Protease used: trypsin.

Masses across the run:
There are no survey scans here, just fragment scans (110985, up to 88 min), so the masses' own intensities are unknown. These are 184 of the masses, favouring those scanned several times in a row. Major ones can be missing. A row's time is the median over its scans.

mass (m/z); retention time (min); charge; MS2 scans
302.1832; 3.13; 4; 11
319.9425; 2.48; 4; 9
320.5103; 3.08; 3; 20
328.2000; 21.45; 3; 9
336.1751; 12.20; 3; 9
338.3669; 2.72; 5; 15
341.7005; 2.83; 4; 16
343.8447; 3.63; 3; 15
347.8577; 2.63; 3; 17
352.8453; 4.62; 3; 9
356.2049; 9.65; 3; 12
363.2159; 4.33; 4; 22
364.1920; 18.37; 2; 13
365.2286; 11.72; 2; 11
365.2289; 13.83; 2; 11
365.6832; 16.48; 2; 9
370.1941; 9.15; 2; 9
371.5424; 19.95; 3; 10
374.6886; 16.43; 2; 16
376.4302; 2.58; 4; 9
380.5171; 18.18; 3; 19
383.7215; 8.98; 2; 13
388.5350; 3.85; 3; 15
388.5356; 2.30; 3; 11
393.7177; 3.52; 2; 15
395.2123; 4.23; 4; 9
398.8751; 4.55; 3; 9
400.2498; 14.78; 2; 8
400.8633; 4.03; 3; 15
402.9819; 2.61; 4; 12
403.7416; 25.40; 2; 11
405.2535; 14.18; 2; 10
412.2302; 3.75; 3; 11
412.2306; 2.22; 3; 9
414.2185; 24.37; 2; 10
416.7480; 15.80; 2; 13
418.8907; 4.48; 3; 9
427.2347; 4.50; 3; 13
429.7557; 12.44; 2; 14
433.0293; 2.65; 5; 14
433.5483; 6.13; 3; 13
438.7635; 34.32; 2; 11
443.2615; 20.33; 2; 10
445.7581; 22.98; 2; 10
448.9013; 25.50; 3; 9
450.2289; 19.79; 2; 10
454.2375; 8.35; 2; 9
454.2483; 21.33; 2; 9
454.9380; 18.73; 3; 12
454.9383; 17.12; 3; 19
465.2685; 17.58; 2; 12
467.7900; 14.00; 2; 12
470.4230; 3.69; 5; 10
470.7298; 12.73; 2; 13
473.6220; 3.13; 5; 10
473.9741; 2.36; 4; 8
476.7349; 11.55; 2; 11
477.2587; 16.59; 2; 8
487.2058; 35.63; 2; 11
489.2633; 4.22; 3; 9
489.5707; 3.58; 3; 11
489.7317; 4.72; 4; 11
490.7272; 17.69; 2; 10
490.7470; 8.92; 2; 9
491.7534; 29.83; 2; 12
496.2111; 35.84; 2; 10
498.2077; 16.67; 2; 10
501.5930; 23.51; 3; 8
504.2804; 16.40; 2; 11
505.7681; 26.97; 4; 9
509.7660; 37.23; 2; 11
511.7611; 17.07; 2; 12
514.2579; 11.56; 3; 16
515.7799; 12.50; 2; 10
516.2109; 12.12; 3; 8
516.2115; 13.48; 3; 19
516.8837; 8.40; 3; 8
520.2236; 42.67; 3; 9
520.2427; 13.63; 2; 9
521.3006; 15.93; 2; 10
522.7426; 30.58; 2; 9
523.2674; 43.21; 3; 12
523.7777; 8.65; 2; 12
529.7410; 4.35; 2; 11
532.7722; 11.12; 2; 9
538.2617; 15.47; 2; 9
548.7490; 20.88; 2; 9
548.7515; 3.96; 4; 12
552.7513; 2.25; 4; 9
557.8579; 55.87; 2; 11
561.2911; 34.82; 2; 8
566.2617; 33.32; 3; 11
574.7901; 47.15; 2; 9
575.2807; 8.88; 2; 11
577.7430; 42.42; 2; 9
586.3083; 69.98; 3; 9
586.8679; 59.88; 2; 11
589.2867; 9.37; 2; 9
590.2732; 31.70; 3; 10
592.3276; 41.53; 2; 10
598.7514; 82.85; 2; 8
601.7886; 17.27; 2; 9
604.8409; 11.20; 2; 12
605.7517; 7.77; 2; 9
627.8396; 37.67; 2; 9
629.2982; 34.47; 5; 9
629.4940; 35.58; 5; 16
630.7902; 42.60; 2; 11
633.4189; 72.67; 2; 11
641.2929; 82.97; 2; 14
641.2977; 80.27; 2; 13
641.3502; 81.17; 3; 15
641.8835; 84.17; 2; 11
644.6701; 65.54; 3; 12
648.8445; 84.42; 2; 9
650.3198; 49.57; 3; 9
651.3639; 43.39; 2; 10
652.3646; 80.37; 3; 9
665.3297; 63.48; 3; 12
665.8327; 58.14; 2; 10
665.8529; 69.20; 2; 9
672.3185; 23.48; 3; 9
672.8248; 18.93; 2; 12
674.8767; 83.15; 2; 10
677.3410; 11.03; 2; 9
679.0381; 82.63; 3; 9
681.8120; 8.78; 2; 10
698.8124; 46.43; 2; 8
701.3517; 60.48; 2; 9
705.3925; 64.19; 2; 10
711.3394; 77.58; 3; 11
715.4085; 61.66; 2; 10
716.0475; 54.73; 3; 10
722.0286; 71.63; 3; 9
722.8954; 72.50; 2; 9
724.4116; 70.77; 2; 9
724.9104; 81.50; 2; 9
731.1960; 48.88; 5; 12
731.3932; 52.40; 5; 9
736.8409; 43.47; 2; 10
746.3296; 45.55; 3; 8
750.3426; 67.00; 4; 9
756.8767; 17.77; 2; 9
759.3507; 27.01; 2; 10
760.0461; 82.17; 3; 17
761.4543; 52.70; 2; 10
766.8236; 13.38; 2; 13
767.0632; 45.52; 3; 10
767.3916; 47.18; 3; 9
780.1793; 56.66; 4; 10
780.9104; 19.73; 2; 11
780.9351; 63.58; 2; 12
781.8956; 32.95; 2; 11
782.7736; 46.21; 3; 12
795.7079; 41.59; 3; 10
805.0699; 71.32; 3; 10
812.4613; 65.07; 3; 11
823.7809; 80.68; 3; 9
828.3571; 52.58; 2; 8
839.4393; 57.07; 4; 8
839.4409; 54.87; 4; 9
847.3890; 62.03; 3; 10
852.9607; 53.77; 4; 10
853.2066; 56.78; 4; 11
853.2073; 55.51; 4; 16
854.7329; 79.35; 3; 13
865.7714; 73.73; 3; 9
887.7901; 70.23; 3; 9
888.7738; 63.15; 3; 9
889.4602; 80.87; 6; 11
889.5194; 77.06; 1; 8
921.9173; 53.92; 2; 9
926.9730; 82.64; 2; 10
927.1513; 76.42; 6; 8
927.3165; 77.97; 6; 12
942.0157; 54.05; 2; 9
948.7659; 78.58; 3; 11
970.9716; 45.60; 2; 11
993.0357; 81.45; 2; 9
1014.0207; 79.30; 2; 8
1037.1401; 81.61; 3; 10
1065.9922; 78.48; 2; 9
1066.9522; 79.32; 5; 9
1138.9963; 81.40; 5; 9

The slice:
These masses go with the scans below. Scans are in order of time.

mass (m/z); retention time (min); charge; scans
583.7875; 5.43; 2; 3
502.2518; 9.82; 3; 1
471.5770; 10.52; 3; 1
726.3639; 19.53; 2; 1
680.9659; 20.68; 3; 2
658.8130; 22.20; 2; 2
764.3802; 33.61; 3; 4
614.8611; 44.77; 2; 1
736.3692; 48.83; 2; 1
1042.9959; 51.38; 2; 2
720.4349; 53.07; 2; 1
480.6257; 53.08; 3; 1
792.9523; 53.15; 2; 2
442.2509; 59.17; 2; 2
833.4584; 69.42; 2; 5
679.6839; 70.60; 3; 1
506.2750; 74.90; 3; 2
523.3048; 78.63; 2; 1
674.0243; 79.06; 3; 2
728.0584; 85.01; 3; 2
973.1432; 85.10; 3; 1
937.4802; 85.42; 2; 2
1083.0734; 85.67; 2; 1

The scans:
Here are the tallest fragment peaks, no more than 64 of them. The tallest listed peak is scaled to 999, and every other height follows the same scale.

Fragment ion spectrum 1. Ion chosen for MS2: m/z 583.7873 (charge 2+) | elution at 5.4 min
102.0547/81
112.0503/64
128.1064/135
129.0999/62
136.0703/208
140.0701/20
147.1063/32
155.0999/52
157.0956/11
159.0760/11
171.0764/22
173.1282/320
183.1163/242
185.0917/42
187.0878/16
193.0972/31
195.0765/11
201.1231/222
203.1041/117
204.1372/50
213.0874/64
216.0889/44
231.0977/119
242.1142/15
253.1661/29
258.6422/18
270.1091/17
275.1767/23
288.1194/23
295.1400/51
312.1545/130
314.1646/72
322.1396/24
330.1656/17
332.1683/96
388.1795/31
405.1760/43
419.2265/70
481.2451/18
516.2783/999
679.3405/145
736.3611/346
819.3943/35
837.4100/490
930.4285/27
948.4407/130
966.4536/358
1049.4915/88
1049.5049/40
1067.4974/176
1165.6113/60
Best hit: VTETGYPSQGK
Assignment confidence: 99%
Peak annotations: 102.0547 Imm-E, 157.0956 int(PS-CO), 159.0760 int(TG), 173.1282 a2, 185.0917 int(PS), 201.1231 b2, 203.1041 int(TE-CO), 204.1372 y2, 213.0874 int(TE-H2O), 231.0977 int(TE), 258.6422 y5++, 270.1091 int(ETG-H2O), 288.1194 int(ETG), 312.1545 b3-H2O, 322.1396 int(TGY), 330.1656 b3, 405.1760 int(GYPS), 419.2265 y4, 516.2783 y5, 679.3405 y6, 736.3611 y7, 819.3943 y8-H2O, 837.4100 y8, 948.4407 y9-H2O, 966.4536 y9, 1049.4915 y10-H2O, 1067.4974 y10

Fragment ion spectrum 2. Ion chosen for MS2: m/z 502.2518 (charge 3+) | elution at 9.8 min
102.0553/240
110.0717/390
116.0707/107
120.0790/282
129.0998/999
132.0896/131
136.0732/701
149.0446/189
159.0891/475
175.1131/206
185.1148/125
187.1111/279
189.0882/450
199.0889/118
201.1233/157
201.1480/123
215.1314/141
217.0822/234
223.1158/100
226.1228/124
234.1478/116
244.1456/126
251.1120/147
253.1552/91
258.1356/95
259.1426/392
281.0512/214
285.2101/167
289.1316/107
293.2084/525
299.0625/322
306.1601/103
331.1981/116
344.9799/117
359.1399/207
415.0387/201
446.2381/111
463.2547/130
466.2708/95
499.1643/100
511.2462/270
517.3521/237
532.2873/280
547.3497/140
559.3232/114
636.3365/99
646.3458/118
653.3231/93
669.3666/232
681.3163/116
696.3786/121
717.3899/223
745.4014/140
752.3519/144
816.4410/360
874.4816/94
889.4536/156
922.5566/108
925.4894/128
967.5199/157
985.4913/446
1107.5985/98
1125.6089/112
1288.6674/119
Best hit: SEYSLTQHLANNK
Assignment confidence: 99%
Peak annotations: 102.0553 Imm-E, 110.0717 Imm-H, 136.0732 Imm-Y, 189.0882 a2, 217.0822 b2, 446.2381 y4, 463.2547 y8++, 559.3232 y5, 636.3365 y11-NH3++, 681.3163 b6, 696.3786 y6, 925.4894 y8, 1107.5985 y10-H2O, 1125.6089 y10, 1288.6674 y11

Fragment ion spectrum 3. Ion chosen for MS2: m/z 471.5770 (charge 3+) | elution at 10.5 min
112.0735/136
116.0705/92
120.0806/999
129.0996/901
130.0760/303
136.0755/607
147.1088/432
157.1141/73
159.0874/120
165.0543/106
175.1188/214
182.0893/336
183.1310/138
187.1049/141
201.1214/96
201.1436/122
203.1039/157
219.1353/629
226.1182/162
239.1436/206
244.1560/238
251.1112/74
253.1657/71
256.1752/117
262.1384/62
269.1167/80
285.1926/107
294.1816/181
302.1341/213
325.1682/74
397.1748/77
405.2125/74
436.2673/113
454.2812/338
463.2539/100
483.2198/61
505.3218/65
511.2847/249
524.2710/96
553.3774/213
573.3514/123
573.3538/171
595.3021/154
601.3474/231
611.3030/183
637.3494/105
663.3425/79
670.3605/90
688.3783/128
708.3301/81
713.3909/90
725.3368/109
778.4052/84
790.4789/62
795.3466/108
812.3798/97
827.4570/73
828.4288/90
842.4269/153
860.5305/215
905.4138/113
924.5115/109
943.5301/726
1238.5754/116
Best hit: VRPTFSNSTEFK
Assignment confidence: 99%
Peak annotations: 120.0806 b2-NH3++, 256.1752 b2, 294.1816 y2, 405.2125 y3-H2O, 436.2673 b4-H2O, 454.2812 b4, 524.2710 y4, 573.3514 a5, 601.3474 b5, 611.3030 y5, 670.3605 b6-H2O, 688.3783 b6, 795.3466 y7-NH3, 812.3798 y7

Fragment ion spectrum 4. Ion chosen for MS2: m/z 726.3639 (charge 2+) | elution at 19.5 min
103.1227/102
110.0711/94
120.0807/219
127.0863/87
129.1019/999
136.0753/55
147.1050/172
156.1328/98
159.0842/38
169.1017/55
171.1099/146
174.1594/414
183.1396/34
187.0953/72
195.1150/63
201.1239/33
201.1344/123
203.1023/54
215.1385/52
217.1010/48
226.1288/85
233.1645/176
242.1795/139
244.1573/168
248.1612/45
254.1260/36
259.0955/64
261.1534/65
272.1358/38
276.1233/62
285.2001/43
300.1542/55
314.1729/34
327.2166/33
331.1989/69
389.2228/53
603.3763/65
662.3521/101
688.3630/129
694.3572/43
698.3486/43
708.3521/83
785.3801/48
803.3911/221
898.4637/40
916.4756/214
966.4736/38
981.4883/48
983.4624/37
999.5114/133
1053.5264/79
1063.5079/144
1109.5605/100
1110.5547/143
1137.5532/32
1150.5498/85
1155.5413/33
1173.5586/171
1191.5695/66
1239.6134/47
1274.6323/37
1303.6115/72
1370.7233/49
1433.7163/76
Best hit: LFQM(+15.99)LDTQQSPK
Assignment confidence: 99%
Peak annotations: 120.0807 Imm-F, 129.1019 y1-H2O, 233.1645 a2, 314.1729 y3-NH3, 331.1989 y3, 389.2228 b3, 688.3630 y6, 785.3801 y7-H2O, 803.3911 y7, 898.4637 y8-H2O, 916.4756 y8, 999.5114 y9-CH4SO, 1063.5079 y9, 1173.5586 y10-H2O, 1191.5695 y10, 1274.6323 y11-CH4SO

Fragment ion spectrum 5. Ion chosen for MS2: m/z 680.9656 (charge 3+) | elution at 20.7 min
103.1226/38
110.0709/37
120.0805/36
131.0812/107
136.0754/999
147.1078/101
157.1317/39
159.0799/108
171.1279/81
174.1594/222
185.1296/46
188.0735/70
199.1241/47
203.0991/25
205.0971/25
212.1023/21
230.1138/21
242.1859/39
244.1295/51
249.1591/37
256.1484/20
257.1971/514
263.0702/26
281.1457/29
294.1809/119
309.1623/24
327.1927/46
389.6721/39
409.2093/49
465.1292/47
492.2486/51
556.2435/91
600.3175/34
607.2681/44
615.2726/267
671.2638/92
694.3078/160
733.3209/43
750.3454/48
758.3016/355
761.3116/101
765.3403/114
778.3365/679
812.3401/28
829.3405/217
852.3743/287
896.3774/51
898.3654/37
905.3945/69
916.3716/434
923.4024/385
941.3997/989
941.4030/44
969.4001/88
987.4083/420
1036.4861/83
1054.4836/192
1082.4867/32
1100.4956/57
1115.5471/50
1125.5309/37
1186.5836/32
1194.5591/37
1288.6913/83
Best hit: KQDNEYYIASASDM(+15.99)DFK
Assignment confidence: 99%
Peak annotations: 120.0805 b2-H2O++, 136.0754 Imm-Y, 157.1317 int(IA-CO), 185.1296 int(IA), 212.1023 int(ASA-H2O), 230.1138 int(ASA), 263.0702 int(DM(+15.99)), 294.1809 y2, 389.6721 b6++, 409.2093 y3, 465.1292 int(SDM(+15.99)D), 492.2486 y4-CH4SO, 556.2435 y4, 607.2681 y5-CH4SO, 615.2726 b5, 671.2638 y5, 694.3078 y6-CH4SO, 750.3454 a6, 758.3016 y6, 761.3116 b6-NH3, 765.3403 y7-CH4SO, 778.3365 b6, 829.3405 y7, 852.3743 y8-CH4SO, 898.3654 y8-H2O, 916.3716 y8, 941.3997 b7, 969.4001 y9-H2O, 987.4083 y9, 1054.4836 b8, 1082.4867 y10-H2O, 1100.4956 y10, 1125.5309 b9

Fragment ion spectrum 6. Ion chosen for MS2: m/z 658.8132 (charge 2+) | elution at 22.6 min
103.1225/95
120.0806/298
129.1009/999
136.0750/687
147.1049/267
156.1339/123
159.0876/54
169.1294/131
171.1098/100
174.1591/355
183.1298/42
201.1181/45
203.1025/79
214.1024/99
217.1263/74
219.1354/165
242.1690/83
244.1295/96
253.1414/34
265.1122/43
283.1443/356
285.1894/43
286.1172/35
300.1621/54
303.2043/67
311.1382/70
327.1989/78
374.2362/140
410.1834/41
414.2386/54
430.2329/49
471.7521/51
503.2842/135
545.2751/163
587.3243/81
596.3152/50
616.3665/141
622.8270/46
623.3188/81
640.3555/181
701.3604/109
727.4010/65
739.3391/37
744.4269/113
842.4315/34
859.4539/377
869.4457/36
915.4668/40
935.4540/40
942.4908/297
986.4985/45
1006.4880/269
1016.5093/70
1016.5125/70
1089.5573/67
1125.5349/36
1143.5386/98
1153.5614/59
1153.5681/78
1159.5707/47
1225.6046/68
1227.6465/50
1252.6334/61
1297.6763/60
Best hit: YFM(+15.99)DQIEAGVK
Assignment confidence: 99%
Peak annotations: 120.0806 Imm-F, 129.1009 y1-H2O, 136.0750 Imm-Y, 283.1443 a2, 303.2043 y3, 311.1382 b2, 374.2362 y4, 430.2329 y8++, 503.2842 y5, 616.3665 y6, 727.4010 y7-NH3, 744.4269 y7, 842.4315 y8-NH3, 859.4539 y8, 942.4908 y9-CH4SO, 1006.4880 y9, 1089.5573 y10-CH4SO, 1153.5614 y10

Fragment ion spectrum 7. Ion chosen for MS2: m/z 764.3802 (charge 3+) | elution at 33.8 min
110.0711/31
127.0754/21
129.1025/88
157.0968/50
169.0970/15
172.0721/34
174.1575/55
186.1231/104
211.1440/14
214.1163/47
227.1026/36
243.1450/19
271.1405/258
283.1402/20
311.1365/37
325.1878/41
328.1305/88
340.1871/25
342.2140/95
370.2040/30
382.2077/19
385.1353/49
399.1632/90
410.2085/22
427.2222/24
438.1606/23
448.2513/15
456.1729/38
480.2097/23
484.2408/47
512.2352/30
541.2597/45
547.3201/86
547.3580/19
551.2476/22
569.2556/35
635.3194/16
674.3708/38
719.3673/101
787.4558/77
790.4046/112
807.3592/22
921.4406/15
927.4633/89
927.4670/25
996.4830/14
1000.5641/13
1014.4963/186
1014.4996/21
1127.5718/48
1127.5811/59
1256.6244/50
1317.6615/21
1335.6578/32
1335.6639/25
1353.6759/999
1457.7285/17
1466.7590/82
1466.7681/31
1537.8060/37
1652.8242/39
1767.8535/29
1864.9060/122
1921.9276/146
Best hit: VGNVGPDDALPEISHAGDVATTR
Assignment confidence: 99%
Peak annotations: 110.0711 Imm-H, 129.1025 a2, 157.0968 b2, 172.0721 int(GN), 211.1440 int(LP), 227.1026 int(PE), 243.1450 a3, 271.1405 b3, 340.1871 int(LPE), 385.1353 int(GPDD), 427.2222 int(PEIS), 448.2513 y4, 512.2352 int(PDDAL), 547.3201 y5, 635.3194 int(PEISHA), 719.3673 y7, 790.4046 y8, 807.3592 b9-H2O, 927.4633 y9, 996.4830 y10-H2O, 1014.4963 y10, 1127.5811 y11, 1256.6244 y12, 1335.6639 y13-H2O, 1353.6759 y13, 1466.7590 y14, 1537.8060 y15, 1652.8242 y16, 1767.8535 y17, 1864.9060 y18, 1921.9276 y19

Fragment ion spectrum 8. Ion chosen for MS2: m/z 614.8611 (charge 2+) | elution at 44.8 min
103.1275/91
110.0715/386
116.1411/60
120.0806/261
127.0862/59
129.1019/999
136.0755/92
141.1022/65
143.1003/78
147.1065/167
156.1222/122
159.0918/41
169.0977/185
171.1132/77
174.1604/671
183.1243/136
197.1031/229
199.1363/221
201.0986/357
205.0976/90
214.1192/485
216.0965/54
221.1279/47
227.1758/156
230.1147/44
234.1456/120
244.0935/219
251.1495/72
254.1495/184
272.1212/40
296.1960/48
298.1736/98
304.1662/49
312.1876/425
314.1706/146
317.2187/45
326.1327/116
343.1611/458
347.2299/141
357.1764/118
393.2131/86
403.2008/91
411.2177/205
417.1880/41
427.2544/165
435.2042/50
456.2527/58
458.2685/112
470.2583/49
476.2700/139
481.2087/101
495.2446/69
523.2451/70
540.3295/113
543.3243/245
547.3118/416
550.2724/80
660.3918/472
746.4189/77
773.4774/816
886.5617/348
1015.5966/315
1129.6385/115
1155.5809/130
Best hit: VNEILIAELSK
Assignment confidence: 99%
Peak annotations: 129.1019 y1-H2O, 214.1192 b2, 234.1456 y2, 314.1706 int(IAE), 326.1327 b3-NH3, 343.1611 b3, 347.2299 y3, 357.1764 int(NEI), 427.2544 int(LIAE), 456.2527 b4, 458.2685 y4-H2O, 470.2583 int(NEIL), 476.2700 y4, 547.3118 y5, 660.3918 y6, 773.4774 y7, 886.5617 y8, 1015.5966 y9, 1129.6385 y10

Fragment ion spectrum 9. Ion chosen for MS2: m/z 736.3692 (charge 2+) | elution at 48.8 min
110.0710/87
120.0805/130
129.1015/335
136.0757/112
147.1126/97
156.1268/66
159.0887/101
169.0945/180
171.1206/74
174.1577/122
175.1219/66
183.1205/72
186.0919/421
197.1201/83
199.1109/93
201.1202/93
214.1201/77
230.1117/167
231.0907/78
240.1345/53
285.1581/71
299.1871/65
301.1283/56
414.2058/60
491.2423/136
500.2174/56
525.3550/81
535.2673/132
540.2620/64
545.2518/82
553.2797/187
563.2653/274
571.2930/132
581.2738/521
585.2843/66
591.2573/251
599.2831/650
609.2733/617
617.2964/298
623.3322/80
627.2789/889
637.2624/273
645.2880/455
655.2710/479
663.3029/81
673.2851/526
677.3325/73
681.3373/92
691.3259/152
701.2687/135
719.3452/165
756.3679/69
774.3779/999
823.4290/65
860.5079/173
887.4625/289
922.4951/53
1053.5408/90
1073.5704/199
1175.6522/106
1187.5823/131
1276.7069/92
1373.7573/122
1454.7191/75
Best hit: ANVNWLPWSEQK
Assignment confidence: 99%
Peak annotations: 129.1015 y1-H2O, 147.1126 y1, 285.1581 b3, 491.2423 y4, 585.2843 b5, 677.3325 y5, 681.3373 b6-NH3, 756.3679 y6-H2O, 774.3779 y6, 887.4625 y7, 1187.5823 y9

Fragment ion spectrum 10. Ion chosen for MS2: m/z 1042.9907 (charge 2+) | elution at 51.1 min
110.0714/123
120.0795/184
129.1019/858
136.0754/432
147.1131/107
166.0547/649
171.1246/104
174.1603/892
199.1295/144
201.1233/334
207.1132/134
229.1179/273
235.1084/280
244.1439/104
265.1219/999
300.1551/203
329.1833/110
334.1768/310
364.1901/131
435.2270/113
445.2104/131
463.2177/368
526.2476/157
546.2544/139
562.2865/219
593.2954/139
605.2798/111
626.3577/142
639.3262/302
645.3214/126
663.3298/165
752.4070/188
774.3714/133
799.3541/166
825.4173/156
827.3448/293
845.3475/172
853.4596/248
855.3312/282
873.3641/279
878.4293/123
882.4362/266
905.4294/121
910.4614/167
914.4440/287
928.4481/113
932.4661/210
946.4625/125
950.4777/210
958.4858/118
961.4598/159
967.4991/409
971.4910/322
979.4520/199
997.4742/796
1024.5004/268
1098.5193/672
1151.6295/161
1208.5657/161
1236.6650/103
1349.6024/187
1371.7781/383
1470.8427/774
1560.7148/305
Best hit: SFVEVTEEGTEAAAATGAVVM(+15.99)
Assignment confidence: 99%
Peak annotations: 120.0795 Imm-F, 166.0547 y1, 201.1233 y2-CH4SO, 207.1132 a2, 235.1084 b2, 265.1219 y2, 329.1833 int(TGAV), 334.1768 b3, 364.1901 y3, 435.2270 y4, 445.2104 b4-H2O, 463.2177 b4, 562.2865 b5, 593.2954 y6, 645.3214 b6-H2O, 663.3298 b6, 774.3714 b7-H2O

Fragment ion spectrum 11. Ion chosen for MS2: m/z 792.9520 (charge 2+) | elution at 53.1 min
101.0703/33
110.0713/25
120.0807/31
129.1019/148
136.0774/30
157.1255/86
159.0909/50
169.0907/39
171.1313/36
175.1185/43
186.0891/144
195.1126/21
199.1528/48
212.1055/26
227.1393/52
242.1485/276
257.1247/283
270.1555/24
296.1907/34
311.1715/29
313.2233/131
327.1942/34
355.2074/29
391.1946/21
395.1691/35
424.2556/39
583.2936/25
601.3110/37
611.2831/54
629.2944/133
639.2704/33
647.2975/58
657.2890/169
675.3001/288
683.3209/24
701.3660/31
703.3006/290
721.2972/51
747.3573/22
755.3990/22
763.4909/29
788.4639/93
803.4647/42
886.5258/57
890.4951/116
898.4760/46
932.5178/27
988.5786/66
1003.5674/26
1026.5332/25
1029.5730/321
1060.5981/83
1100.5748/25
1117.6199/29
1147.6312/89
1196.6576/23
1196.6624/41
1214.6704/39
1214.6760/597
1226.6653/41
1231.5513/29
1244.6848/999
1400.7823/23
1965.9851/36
Best hit: ALGVPSGLSVSLISER
Assignment confidence: 99%
Peak annotations: 175.1185 y1, 242.1485 b3, 391.1946 y3, 803.4647 y7, 890.4951 y8, 1003.5674 y9, 1060.5981 y10, 1147.6312 y11, 1226.6653 y12-H2O, 1244.6848 y12, 1400.7823 y14

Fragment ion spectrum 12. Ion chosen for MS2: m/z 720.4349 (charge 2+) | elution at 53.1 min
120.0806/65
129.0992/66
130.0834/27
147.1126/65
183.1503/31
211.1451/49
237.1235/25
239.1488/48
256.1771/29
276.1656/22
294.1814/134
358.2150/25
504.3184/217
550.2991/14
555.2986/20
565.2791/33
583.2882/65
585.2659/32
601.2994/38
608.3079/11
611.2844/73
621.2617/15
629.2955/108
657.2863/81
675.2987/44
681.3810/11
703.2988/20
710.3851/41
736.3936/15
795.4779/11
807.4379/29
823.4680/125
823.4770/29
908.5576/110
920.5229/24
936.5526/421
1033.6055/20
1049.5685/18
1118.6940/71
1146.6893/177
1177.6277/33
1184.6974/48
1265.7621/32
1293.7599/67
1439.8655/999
Best hit: VRPVEELIPLFK
Assignment confidence: 99%
Peak annotations: 120.0806 Imm-F, 147.1126 y1, 183.1503 int(IP-CO), 211.1451 int(IP), 239.1488 b2-NH3, 256.1771 b2, 294.1814 y2, 358.2150 int(PLF), 504.3184 y4, 681.3810 int(PVEELI), 710.3851 b6, 795.4779 a7, 823.4680 b7, 908.5576 a8, 936.5526 b8, 1033.6055 b9, 1118.6940 a10, 1146.6893 b10, 1184.6974 y10, 1265.7621 a11, 1293.7599 b11, 1439.8655 p
Looks chimeric with: TYGAELASVDFLR (2+, m/z 721.37): 550.2991 y4, 807.4379 y7, 920.5229 y8, 1049.5685 y9, 1177.6277 y11

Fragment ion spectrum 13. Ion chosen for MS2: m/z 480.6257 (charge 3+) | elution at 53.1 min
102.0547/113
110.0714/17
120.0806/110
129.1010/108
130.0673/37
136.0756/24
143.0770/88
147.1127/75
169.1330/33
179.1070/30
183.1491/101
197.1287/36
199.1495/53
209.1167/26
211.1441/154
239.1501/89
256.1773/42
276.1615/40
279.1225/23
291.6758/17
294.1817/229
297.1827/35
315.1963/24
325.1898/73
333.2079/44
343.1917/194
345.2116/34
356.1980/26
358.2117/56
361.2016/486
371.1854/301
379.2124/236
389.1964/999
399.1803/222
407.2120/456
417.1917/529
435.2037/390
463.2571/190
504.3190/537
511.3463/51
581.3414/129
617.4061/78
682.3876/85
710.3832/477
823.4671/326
The same neutral mass as scan 12, at another charge and at about the same time. The peaks in common include that scan's b2, b6, b7, y1, y2 and y4.
Best hit: VRPVEELIPLFK
Assignment confidence: 99%
Peak annotations: 102.0547 Imm-E, 120.0806 b2-NH3++, 129.1010 y1-H2O, 147.1127 y1, 239.1501 b2-NH3, 256.1773 b2, 294.1817 y2, 358.2117 int(PLF), 504.3190 y4, 581.3414 b5, 617.4061 y5, 682.3876 a6, 710.3832 b6, 823.4671 b7

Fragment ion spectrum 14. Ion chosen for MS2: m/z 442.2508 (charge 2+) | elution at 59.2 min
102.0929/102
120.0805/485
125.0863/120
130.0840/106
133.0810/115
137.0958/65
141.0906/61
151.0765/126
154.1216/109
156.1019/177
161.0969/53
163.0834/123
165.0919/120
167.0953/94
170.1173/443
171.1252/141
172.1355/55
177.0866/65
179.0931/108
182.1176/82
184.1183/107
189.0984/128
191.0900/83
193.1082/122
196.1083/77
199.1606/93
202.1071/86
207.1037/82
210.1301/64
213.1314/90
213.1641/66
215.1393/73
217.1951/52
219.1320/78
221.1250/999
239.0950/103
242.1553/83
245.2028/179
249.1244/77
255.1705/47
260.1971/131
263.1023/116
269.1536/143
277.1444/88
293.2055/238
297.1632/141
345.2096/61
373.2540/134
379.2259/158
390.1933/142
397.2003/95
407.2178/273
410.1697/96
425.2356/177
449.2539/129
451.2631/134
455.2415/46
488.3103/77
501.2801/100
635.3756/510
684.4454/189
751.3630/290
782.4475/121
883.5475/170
Best hit: TFFDLLK
Assignment confidence: 95%
Peak annotations: 120.0805 Imm-F, 249.1244 b2, 260.1971 y2, 410.1697 int(FFD), 488.3103 y4, 635.3756 y5, 782.4475 y6

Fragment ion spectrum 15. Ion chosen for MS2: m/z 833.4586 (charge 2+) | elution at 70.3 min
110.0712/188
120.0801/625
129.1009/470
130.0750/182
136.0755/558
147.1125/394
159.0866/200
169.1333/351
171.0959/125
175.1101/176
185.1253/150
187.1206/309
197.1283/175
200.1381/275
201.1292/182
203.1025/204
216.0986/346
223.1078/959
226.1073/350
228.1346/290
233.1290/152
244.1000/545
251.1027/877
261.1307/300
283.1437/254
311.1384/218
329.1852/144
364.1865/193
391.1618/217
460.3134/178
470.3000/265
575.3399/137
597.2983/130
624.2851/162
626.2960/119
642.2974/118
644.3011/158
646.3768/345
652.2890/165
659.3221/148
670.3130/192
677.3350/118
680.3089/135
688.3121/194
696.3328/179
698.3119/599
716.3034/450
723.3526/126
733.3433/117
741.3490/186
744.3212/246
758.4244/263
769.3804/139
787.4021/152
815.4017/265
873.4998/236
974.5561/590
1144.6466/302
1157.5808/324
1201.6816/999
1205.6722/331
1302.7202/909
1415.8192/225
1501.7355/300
Best hit: SYLTGGLTNLADSLIK
Assignment confidence: 85%
Peak annotations: 129.1009 y1-H2O, 136.0755 Imm-Y, 147.1125 y1, 216.0986 int(TGG), 223.1078 a2, 228.1346 int(GGL), 251.1027 b2, 364.1865 b3, 460.3134 y4, 575.3399 y5, 646.3768 y6, 873.4998 y8, 974.5561 y9, 1144.6466 y11, 1201.6816 y12, 1302.7202 y13, 1415.8192 y14

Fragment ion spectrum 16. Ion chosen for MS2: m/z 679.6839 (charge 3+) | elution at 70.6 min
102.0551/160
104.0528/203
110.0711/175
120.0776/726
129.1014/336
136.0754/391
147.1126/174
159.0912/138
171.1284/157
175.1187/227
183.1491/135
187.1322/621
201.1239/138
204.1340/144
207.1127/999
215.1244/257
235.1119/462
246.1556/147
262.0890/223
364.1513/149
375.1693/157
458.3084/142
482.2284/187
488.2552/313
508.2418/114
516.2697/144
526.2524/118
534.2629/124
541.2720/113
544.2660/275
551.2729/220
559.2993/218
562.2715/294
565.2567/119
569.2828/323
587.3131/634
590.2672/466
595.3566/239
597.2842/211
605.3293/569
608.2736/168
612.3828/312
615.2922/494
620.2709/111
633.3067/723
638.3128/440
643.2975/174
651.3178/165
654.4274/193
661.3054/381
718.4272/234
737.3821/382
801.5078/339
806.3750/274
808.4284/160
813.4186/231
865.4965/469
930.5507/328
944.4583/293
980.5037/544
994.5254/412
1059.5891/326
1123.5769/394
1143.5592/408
Best hit: NM(+15.99)IIVPEMIGSVVGVYN(+0.98)GK
Assignment confidence: 98%
Peak annotations: 102.0551 Imm-E, 104.0528 Imm-M, 129.1014 y1-H2O, 136.0754 Imm-Y, 147.1126 y1, 204.1340 y2, 262.0890 b2, 375.1693 b3, 482.2284 y4, 488.2552 b4, 638.3128 y6, 737.3821 y7, 813.4186 b7, 944.4583 b8, 980.5037 y10

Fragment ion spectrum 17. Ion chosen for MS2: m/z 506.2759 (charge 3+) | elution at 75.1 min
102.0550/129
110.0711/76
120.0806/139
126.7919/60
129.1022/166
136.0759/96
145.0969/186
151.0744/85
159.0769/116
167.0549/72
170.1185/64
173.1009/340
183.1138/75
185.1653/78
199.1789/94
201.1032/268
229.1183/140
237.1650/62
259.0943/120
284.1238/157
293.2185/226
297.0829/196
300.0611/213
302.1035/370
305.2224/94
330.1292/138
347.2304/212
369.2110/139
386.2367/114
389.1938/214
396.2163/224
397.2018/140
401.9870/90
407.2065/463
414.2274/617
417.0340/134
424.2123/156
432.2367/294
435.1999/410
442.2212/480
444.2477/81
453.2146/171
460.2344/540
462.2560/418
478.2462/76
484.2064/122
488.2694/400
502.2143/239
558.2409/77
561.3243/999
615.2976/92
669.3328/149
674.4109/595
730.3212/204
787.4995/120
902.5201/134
Best hit: TAEEALDLIVDSIK
Assignment confidence: 99%
Peak annotations: 102.0550 Imm-E, 129.1022 y1-H2O, 145.0969 a2, 284.1238 b3-H2O, 330.1292 int(AEE), 347.2304 y3, 444.2477 y4-H2O, 462.2560 y4, 484.2064 b5-H2O, 502.2143 b5, 561.3243 y5, 615.2976 b6, 674.4109 y6, 730.3212 b7, 787.4995 y7, 902.5201 y8

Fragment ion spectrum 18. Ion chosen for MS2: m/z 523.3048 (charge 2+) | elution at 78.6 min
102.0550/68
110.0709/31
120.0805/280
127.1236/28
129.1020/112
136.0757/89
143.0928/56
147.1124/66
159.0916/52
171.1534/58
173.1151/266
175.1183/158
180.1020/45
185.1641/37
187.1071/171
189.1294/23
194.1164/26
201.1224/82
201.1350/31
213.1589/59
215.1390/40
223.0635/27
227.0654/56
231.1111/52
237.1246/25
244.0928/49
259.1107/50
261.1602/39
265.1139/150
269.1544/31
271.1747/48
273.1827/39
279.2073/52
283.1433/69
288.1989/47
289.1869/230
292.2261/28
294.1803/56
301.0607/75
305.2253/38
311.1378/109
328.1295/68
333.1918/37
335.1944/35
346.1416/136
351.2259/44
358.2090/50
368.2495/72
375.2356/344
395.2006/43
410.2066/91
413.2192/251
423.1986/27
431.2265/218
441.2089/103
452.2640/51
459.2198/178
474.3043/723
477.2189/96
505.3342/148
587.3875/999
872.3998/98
Best hit: (-17.03)-QFSIIVSLR
Assignment confidence: 99%
Peak annotations: 120.0805 Imm-F, 175.1183 y1, 185.1641 int(IV-CO), 187.1071 int(VS), 201.1224 int(SI), 213.1589 int(IV), 231.1111 a2, 259.1107 b2, 271.1747 y2-NH3, 288.1989 y2, 328.1295 b3-H2O, 346.1416 b3, 358.2090 y3-NH3, 375.2356 y3, 431.2265 a4, 441.2089 b4-H2O, 459.2198 b4, 474.3043 y4, 587.3875 y5

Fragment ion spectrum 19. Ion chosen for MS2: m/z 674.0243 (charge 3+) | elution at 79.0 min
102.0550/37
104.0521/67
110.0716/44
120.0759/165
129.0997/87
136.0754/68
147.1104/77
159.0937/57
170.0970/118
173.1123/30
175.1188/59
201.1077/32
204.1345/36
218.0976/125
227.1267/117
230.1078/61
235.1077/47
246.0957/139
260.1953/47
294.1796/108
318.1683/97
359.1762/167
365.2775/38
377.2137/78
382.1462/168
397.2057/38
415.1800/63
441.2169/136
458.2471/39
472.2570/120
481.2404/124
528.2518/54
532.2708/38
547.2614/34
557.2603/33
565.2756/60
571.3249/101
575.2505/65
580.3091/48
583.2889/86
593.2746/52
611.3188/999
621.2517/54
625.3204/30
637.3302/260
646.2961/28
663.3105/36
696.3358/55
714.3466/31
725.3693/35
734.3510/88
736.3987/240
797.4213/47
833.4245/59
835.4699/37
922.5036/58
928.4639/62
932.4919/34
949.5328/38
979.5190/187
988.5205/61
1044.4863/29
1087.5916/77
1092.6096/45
Best hit: NMIIVPEMIGSVVGVYNGK
Assignment confidence: 99%
Peak annotations: 102.0550 Imm-E, 104.0521 Imm-M, 136.0754 Imm-Y, 147.1104 y1, 204.1345 y2, 218.0976 a2, 359.1762 b3, 472.2570 b4, 481.2404 y4, 528.2518 int(PEMIG), 571.3249 b5, 580.3091 y5, 637.3302 y6, 725.3693 y14++, 736.3987 y7, 797.4213 b7, 835.4699 y8, 922.5036 y9, 928.4639 b8, 979.5190 y10, 1092.6096 y11

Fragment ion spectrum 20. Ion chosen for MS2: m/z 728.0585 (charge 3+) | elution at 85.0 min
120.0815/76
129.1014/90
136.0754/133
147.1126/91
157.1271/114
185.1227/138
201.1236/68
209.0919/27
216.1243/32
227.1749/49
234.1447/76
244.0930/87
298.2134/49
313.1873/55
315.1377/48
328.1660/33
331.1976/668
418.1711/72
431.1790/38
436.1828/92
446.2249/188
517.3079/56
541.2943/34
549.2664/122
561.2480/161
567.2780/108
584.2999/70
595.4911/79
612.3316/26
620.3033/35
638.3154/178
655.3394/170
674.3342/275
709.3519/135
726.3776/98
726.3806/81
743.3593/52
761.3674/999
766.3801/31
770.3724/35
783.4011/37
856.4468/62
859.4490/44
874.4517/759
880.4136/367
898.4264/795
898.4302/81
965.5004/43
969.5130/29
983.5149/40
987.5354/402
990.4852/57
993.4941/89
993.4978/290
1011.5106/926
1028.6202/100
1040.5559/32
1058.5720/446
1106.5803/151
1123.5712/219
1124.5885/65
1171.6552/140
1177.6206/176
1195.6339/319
Best hit: QPGSTLAAGDILAILSLDDPSK
Assignment confidence: 99%
Peak annotations: 129.1014 y1-H2O, 147.1126 y1, 201.1236 int(LS), 209.0919 b2-NH3, 227.1749 int(IL), 234.1447 y2, 244.0930 int(AGD), 298.2134 int(ILA), 313.1873 y3-H2O, 331.1976 y3, 431.1790 int(SLDD), 446.2249 y4, 561.2480 y5, 567.2780 b6-NH3, 584.2999 b6, 638.3154 b7-NH3, 655.3394 b7, 674.3342 y6, 709.3519 b8-NH3, 726.3776 b8, 743.3593 y7-H2O, 761.3674 y7, 766.3801 b9-NH3, 783.4011 b9, 856.4468 y8-H2O, 874.4517 y8, 880.4136 b10-H2O, 898.4264 b10, 983.5149 a11, 987.5354 y9, 993.4978 b11-H2O, 1011.5106 b11, 1040.5559 y10-H2O, 1058.5720 y10, 1106.5803 b12-H2O, 1124.5885 b12, 1171.6552 y11, 1177.6206 b13-H2O, 1195.6339 b13

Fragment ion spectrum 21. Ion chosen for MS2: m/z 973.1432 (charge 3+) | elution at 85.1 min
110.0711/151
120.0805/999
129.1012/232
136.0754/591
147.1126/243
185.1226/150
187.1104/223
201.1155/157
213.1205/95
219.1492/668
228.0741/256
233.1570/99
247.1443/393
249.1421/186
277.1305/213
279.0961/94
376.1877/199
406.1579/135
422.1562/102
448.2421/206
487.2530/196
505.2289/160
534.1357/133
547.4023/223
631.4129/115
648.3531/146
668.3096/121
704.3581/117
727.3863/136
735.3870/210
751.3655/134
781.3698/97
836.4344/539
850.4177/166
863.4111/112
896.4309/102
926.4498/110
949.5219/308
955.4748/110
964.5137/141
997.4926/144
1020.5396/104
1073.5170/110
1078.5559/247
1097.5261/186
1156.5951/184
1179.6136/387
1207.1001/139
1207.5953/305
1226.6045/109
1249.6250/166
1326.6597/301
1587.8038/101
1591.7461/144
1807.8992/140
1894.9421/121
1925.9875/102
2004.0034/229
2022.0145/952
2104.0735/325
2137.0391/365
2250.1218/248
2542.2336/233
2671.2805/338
Best hit: VFEEYLDPISHNFFTEITSSISDVK
Assignment confidence: 99%
Peak annotations: 110.0711 Imm-H, 120.0805 Imm-F, 129.1012 y1-H2O, 136.0754 Imm-Y, 147.1126 y1, 219.1492 a2, 247.1443 b2, 376.1877 b3, 406.1579 int(FEE), 422.1562 int(EEY), 448.2421 y4, 505.2289 b4, 648.3531 y6, 735.3870 y7, 781.3698 b6, 836.4344 y8, 949.5219 y9, 1078.5559 y10, 1179.6136 y11, 1207.1001 y21++, 1207.5953 y21++ isotope, 1226.6045 b21-H2O++, 1326.6597 y12, 1587.8038 y14, 1591.7461 b13, 2004.0034 y18-H2O, 2022.0145 y18, 2137.0391 y19, 2250.1218 y20, 2542.2336 y22, 2671.2805 y23

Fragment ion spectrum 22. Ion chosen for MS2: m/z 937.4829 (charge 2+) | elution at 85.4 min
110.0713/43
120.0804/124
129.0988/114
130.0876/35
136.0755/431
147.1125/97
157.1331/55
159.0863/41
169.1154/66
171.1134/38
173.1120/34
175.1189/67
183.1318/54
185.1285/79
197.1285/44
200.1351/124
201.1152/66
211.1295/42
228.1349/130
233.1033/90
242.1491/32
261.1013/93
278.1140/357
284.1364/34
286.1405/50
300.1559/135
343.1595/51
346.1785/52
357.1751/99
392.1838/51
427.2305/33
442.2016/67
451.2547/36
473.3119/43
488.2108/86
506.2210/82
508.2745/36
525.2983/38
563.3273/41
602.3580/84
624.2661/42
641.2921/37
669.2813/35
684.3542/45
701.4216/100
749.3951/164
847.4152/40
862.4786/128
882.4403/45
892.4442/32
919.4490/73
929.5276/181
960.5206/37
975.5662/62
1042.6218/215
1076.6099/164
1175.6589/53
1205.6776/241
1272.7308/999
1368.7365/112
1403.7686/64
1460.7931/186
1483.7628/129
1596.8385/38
Best hit: YNLDYYLDIVEQVVK
Assignment confidence: 99%
Peak annotations: 130.0876 y1-NH3, 136.0755 Imm-Y, 147.1125 y1, 278.1140 b2, 343.1595 int(NLD), 357.1751 int(VEQ), 392.1838 int(LDY), 473.3119 y4, 488.2108 b4-H2O, 506.2210 b4, 602.3580 y5, 641.2921 a5, 669.2813 b5, 701.4216 y6, 929.5276 y8, 1042.6218 y9, 1205.6776 y10, 1368.7365 y11, 1483.7628 y12, 1596.8385 y13

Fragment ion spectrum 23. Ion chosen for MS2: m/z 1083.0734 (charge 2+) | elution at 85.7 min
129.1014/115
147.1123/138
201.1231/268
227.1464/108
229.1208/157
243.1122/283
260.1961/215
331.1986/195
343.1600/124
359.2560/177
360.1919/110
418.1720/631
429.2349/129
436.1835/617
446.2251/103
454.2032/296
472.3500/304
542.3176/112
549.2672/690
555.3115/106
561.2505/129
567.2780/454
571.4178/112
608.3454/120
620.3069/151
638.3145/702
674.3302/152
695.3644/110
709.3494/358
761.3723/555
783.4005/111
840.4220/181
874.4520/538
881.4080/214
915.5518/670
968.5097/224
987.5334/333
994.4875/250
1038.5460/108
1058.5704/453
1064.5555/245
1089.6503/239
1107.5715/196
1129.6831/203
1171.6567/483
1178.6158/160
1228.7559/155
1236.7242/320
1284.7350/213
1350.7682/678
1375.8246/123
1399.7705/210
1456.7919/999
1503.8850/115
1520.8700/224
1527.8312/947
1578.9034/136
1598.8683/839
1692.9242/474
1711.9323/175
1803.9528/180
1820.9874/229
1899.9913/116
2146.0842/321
Relative to scan 20, the neutral mass is about 17.02 Da lighter. Shared peaks include scan 20's y4, y5, y6, y7, y8, y9, y10 and y11. Moved by the same mass: scan 20's b6 to 567.2780, b7 to 638.3145, b8 to 709.3494, b10 to 881.4080, b11 to 994.4875.
Best hit: (-17.03)-QPGSTLAAGDILAILSLDDPSK
Assignment confidence: 99%
Peak annotations: 129.1014 y1-H2O, 147.1123 y1, 201.1231 int(LS), 229.1208 int(DI), 331.1986 y3, 343.1600 int(PGST), 429.2349 int(LSLD), 436.1835 b5-H2O, 446.2251 y4, 549.2672 b6-H2O, 561.2505 y5, 567.2780 b6, 620.3069 b7-H2O, 638.3145 b7, 674.3302 y6, 709.3494 b8, 761.3723 y7, 874.4520 y8, 881.4080 b10, 987.5334 y9, 994.4875 b11, 1058.5704 y10, 1107.5715 b12, 1171.6567 y11, 1178.6158 b13, 1284.7350 y12, 1399.7705 y13, 1456.7919 y14, 1527.8312 y15, 1598.8683 y16, 1711.9323 y17

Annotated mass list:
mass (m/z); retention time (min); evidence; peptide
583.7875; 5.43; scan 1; VTETGYPSQGK
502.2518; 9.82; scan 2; SEYSLTQHLANNK
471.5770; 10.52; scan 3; VRPTFSNSTEFK
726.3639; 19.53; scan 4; LFQM(+15.99)LDTQQSPK
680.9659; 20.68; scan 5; KQDNEYYIASASDM(+15.99)DFK
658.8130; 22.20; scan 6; YFM(+15.99)DQIEAGVK
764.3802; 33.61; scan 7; VGNVGPDDALPEISHAGDVATTR
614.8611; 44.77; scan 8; VNEILIAELSK
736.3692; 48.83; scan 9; ANVNWLPWSEQK
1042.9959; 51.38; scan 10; SFVEVTEEGTEAAAATGAVVM(+15.99)
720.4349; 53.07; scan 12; VRPVEELIPLFK
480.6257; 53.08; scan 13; VRPVEELIPLFK
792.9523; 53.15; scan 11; ALGVPSGLSVSLISER
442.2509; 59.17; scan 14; TFFDLLK
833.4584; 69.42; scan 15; SYLTGGLTNLADSLIK
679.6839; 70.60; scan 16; NM(+15.99)IIVPEMIGSVVGVYN(+0.98)GK
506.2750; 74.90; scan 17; TAEEALDLIVDSIK
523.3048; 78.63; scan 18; (-17.03)-QFSIIVSLR
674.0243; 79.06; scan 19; NMIIVPEMIGSVVGVYNGK
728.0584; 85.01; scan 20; QPGSTLAAGDILAILSLDDPSK
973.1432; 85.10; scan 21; VFEEYLDPISHNFFTEITSSISDVK
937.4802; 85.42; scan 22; YNLDYYLDIVEQVVK
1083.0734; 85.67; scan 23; (-17.03)-QPGSTLAAGDILAILSLDDPSK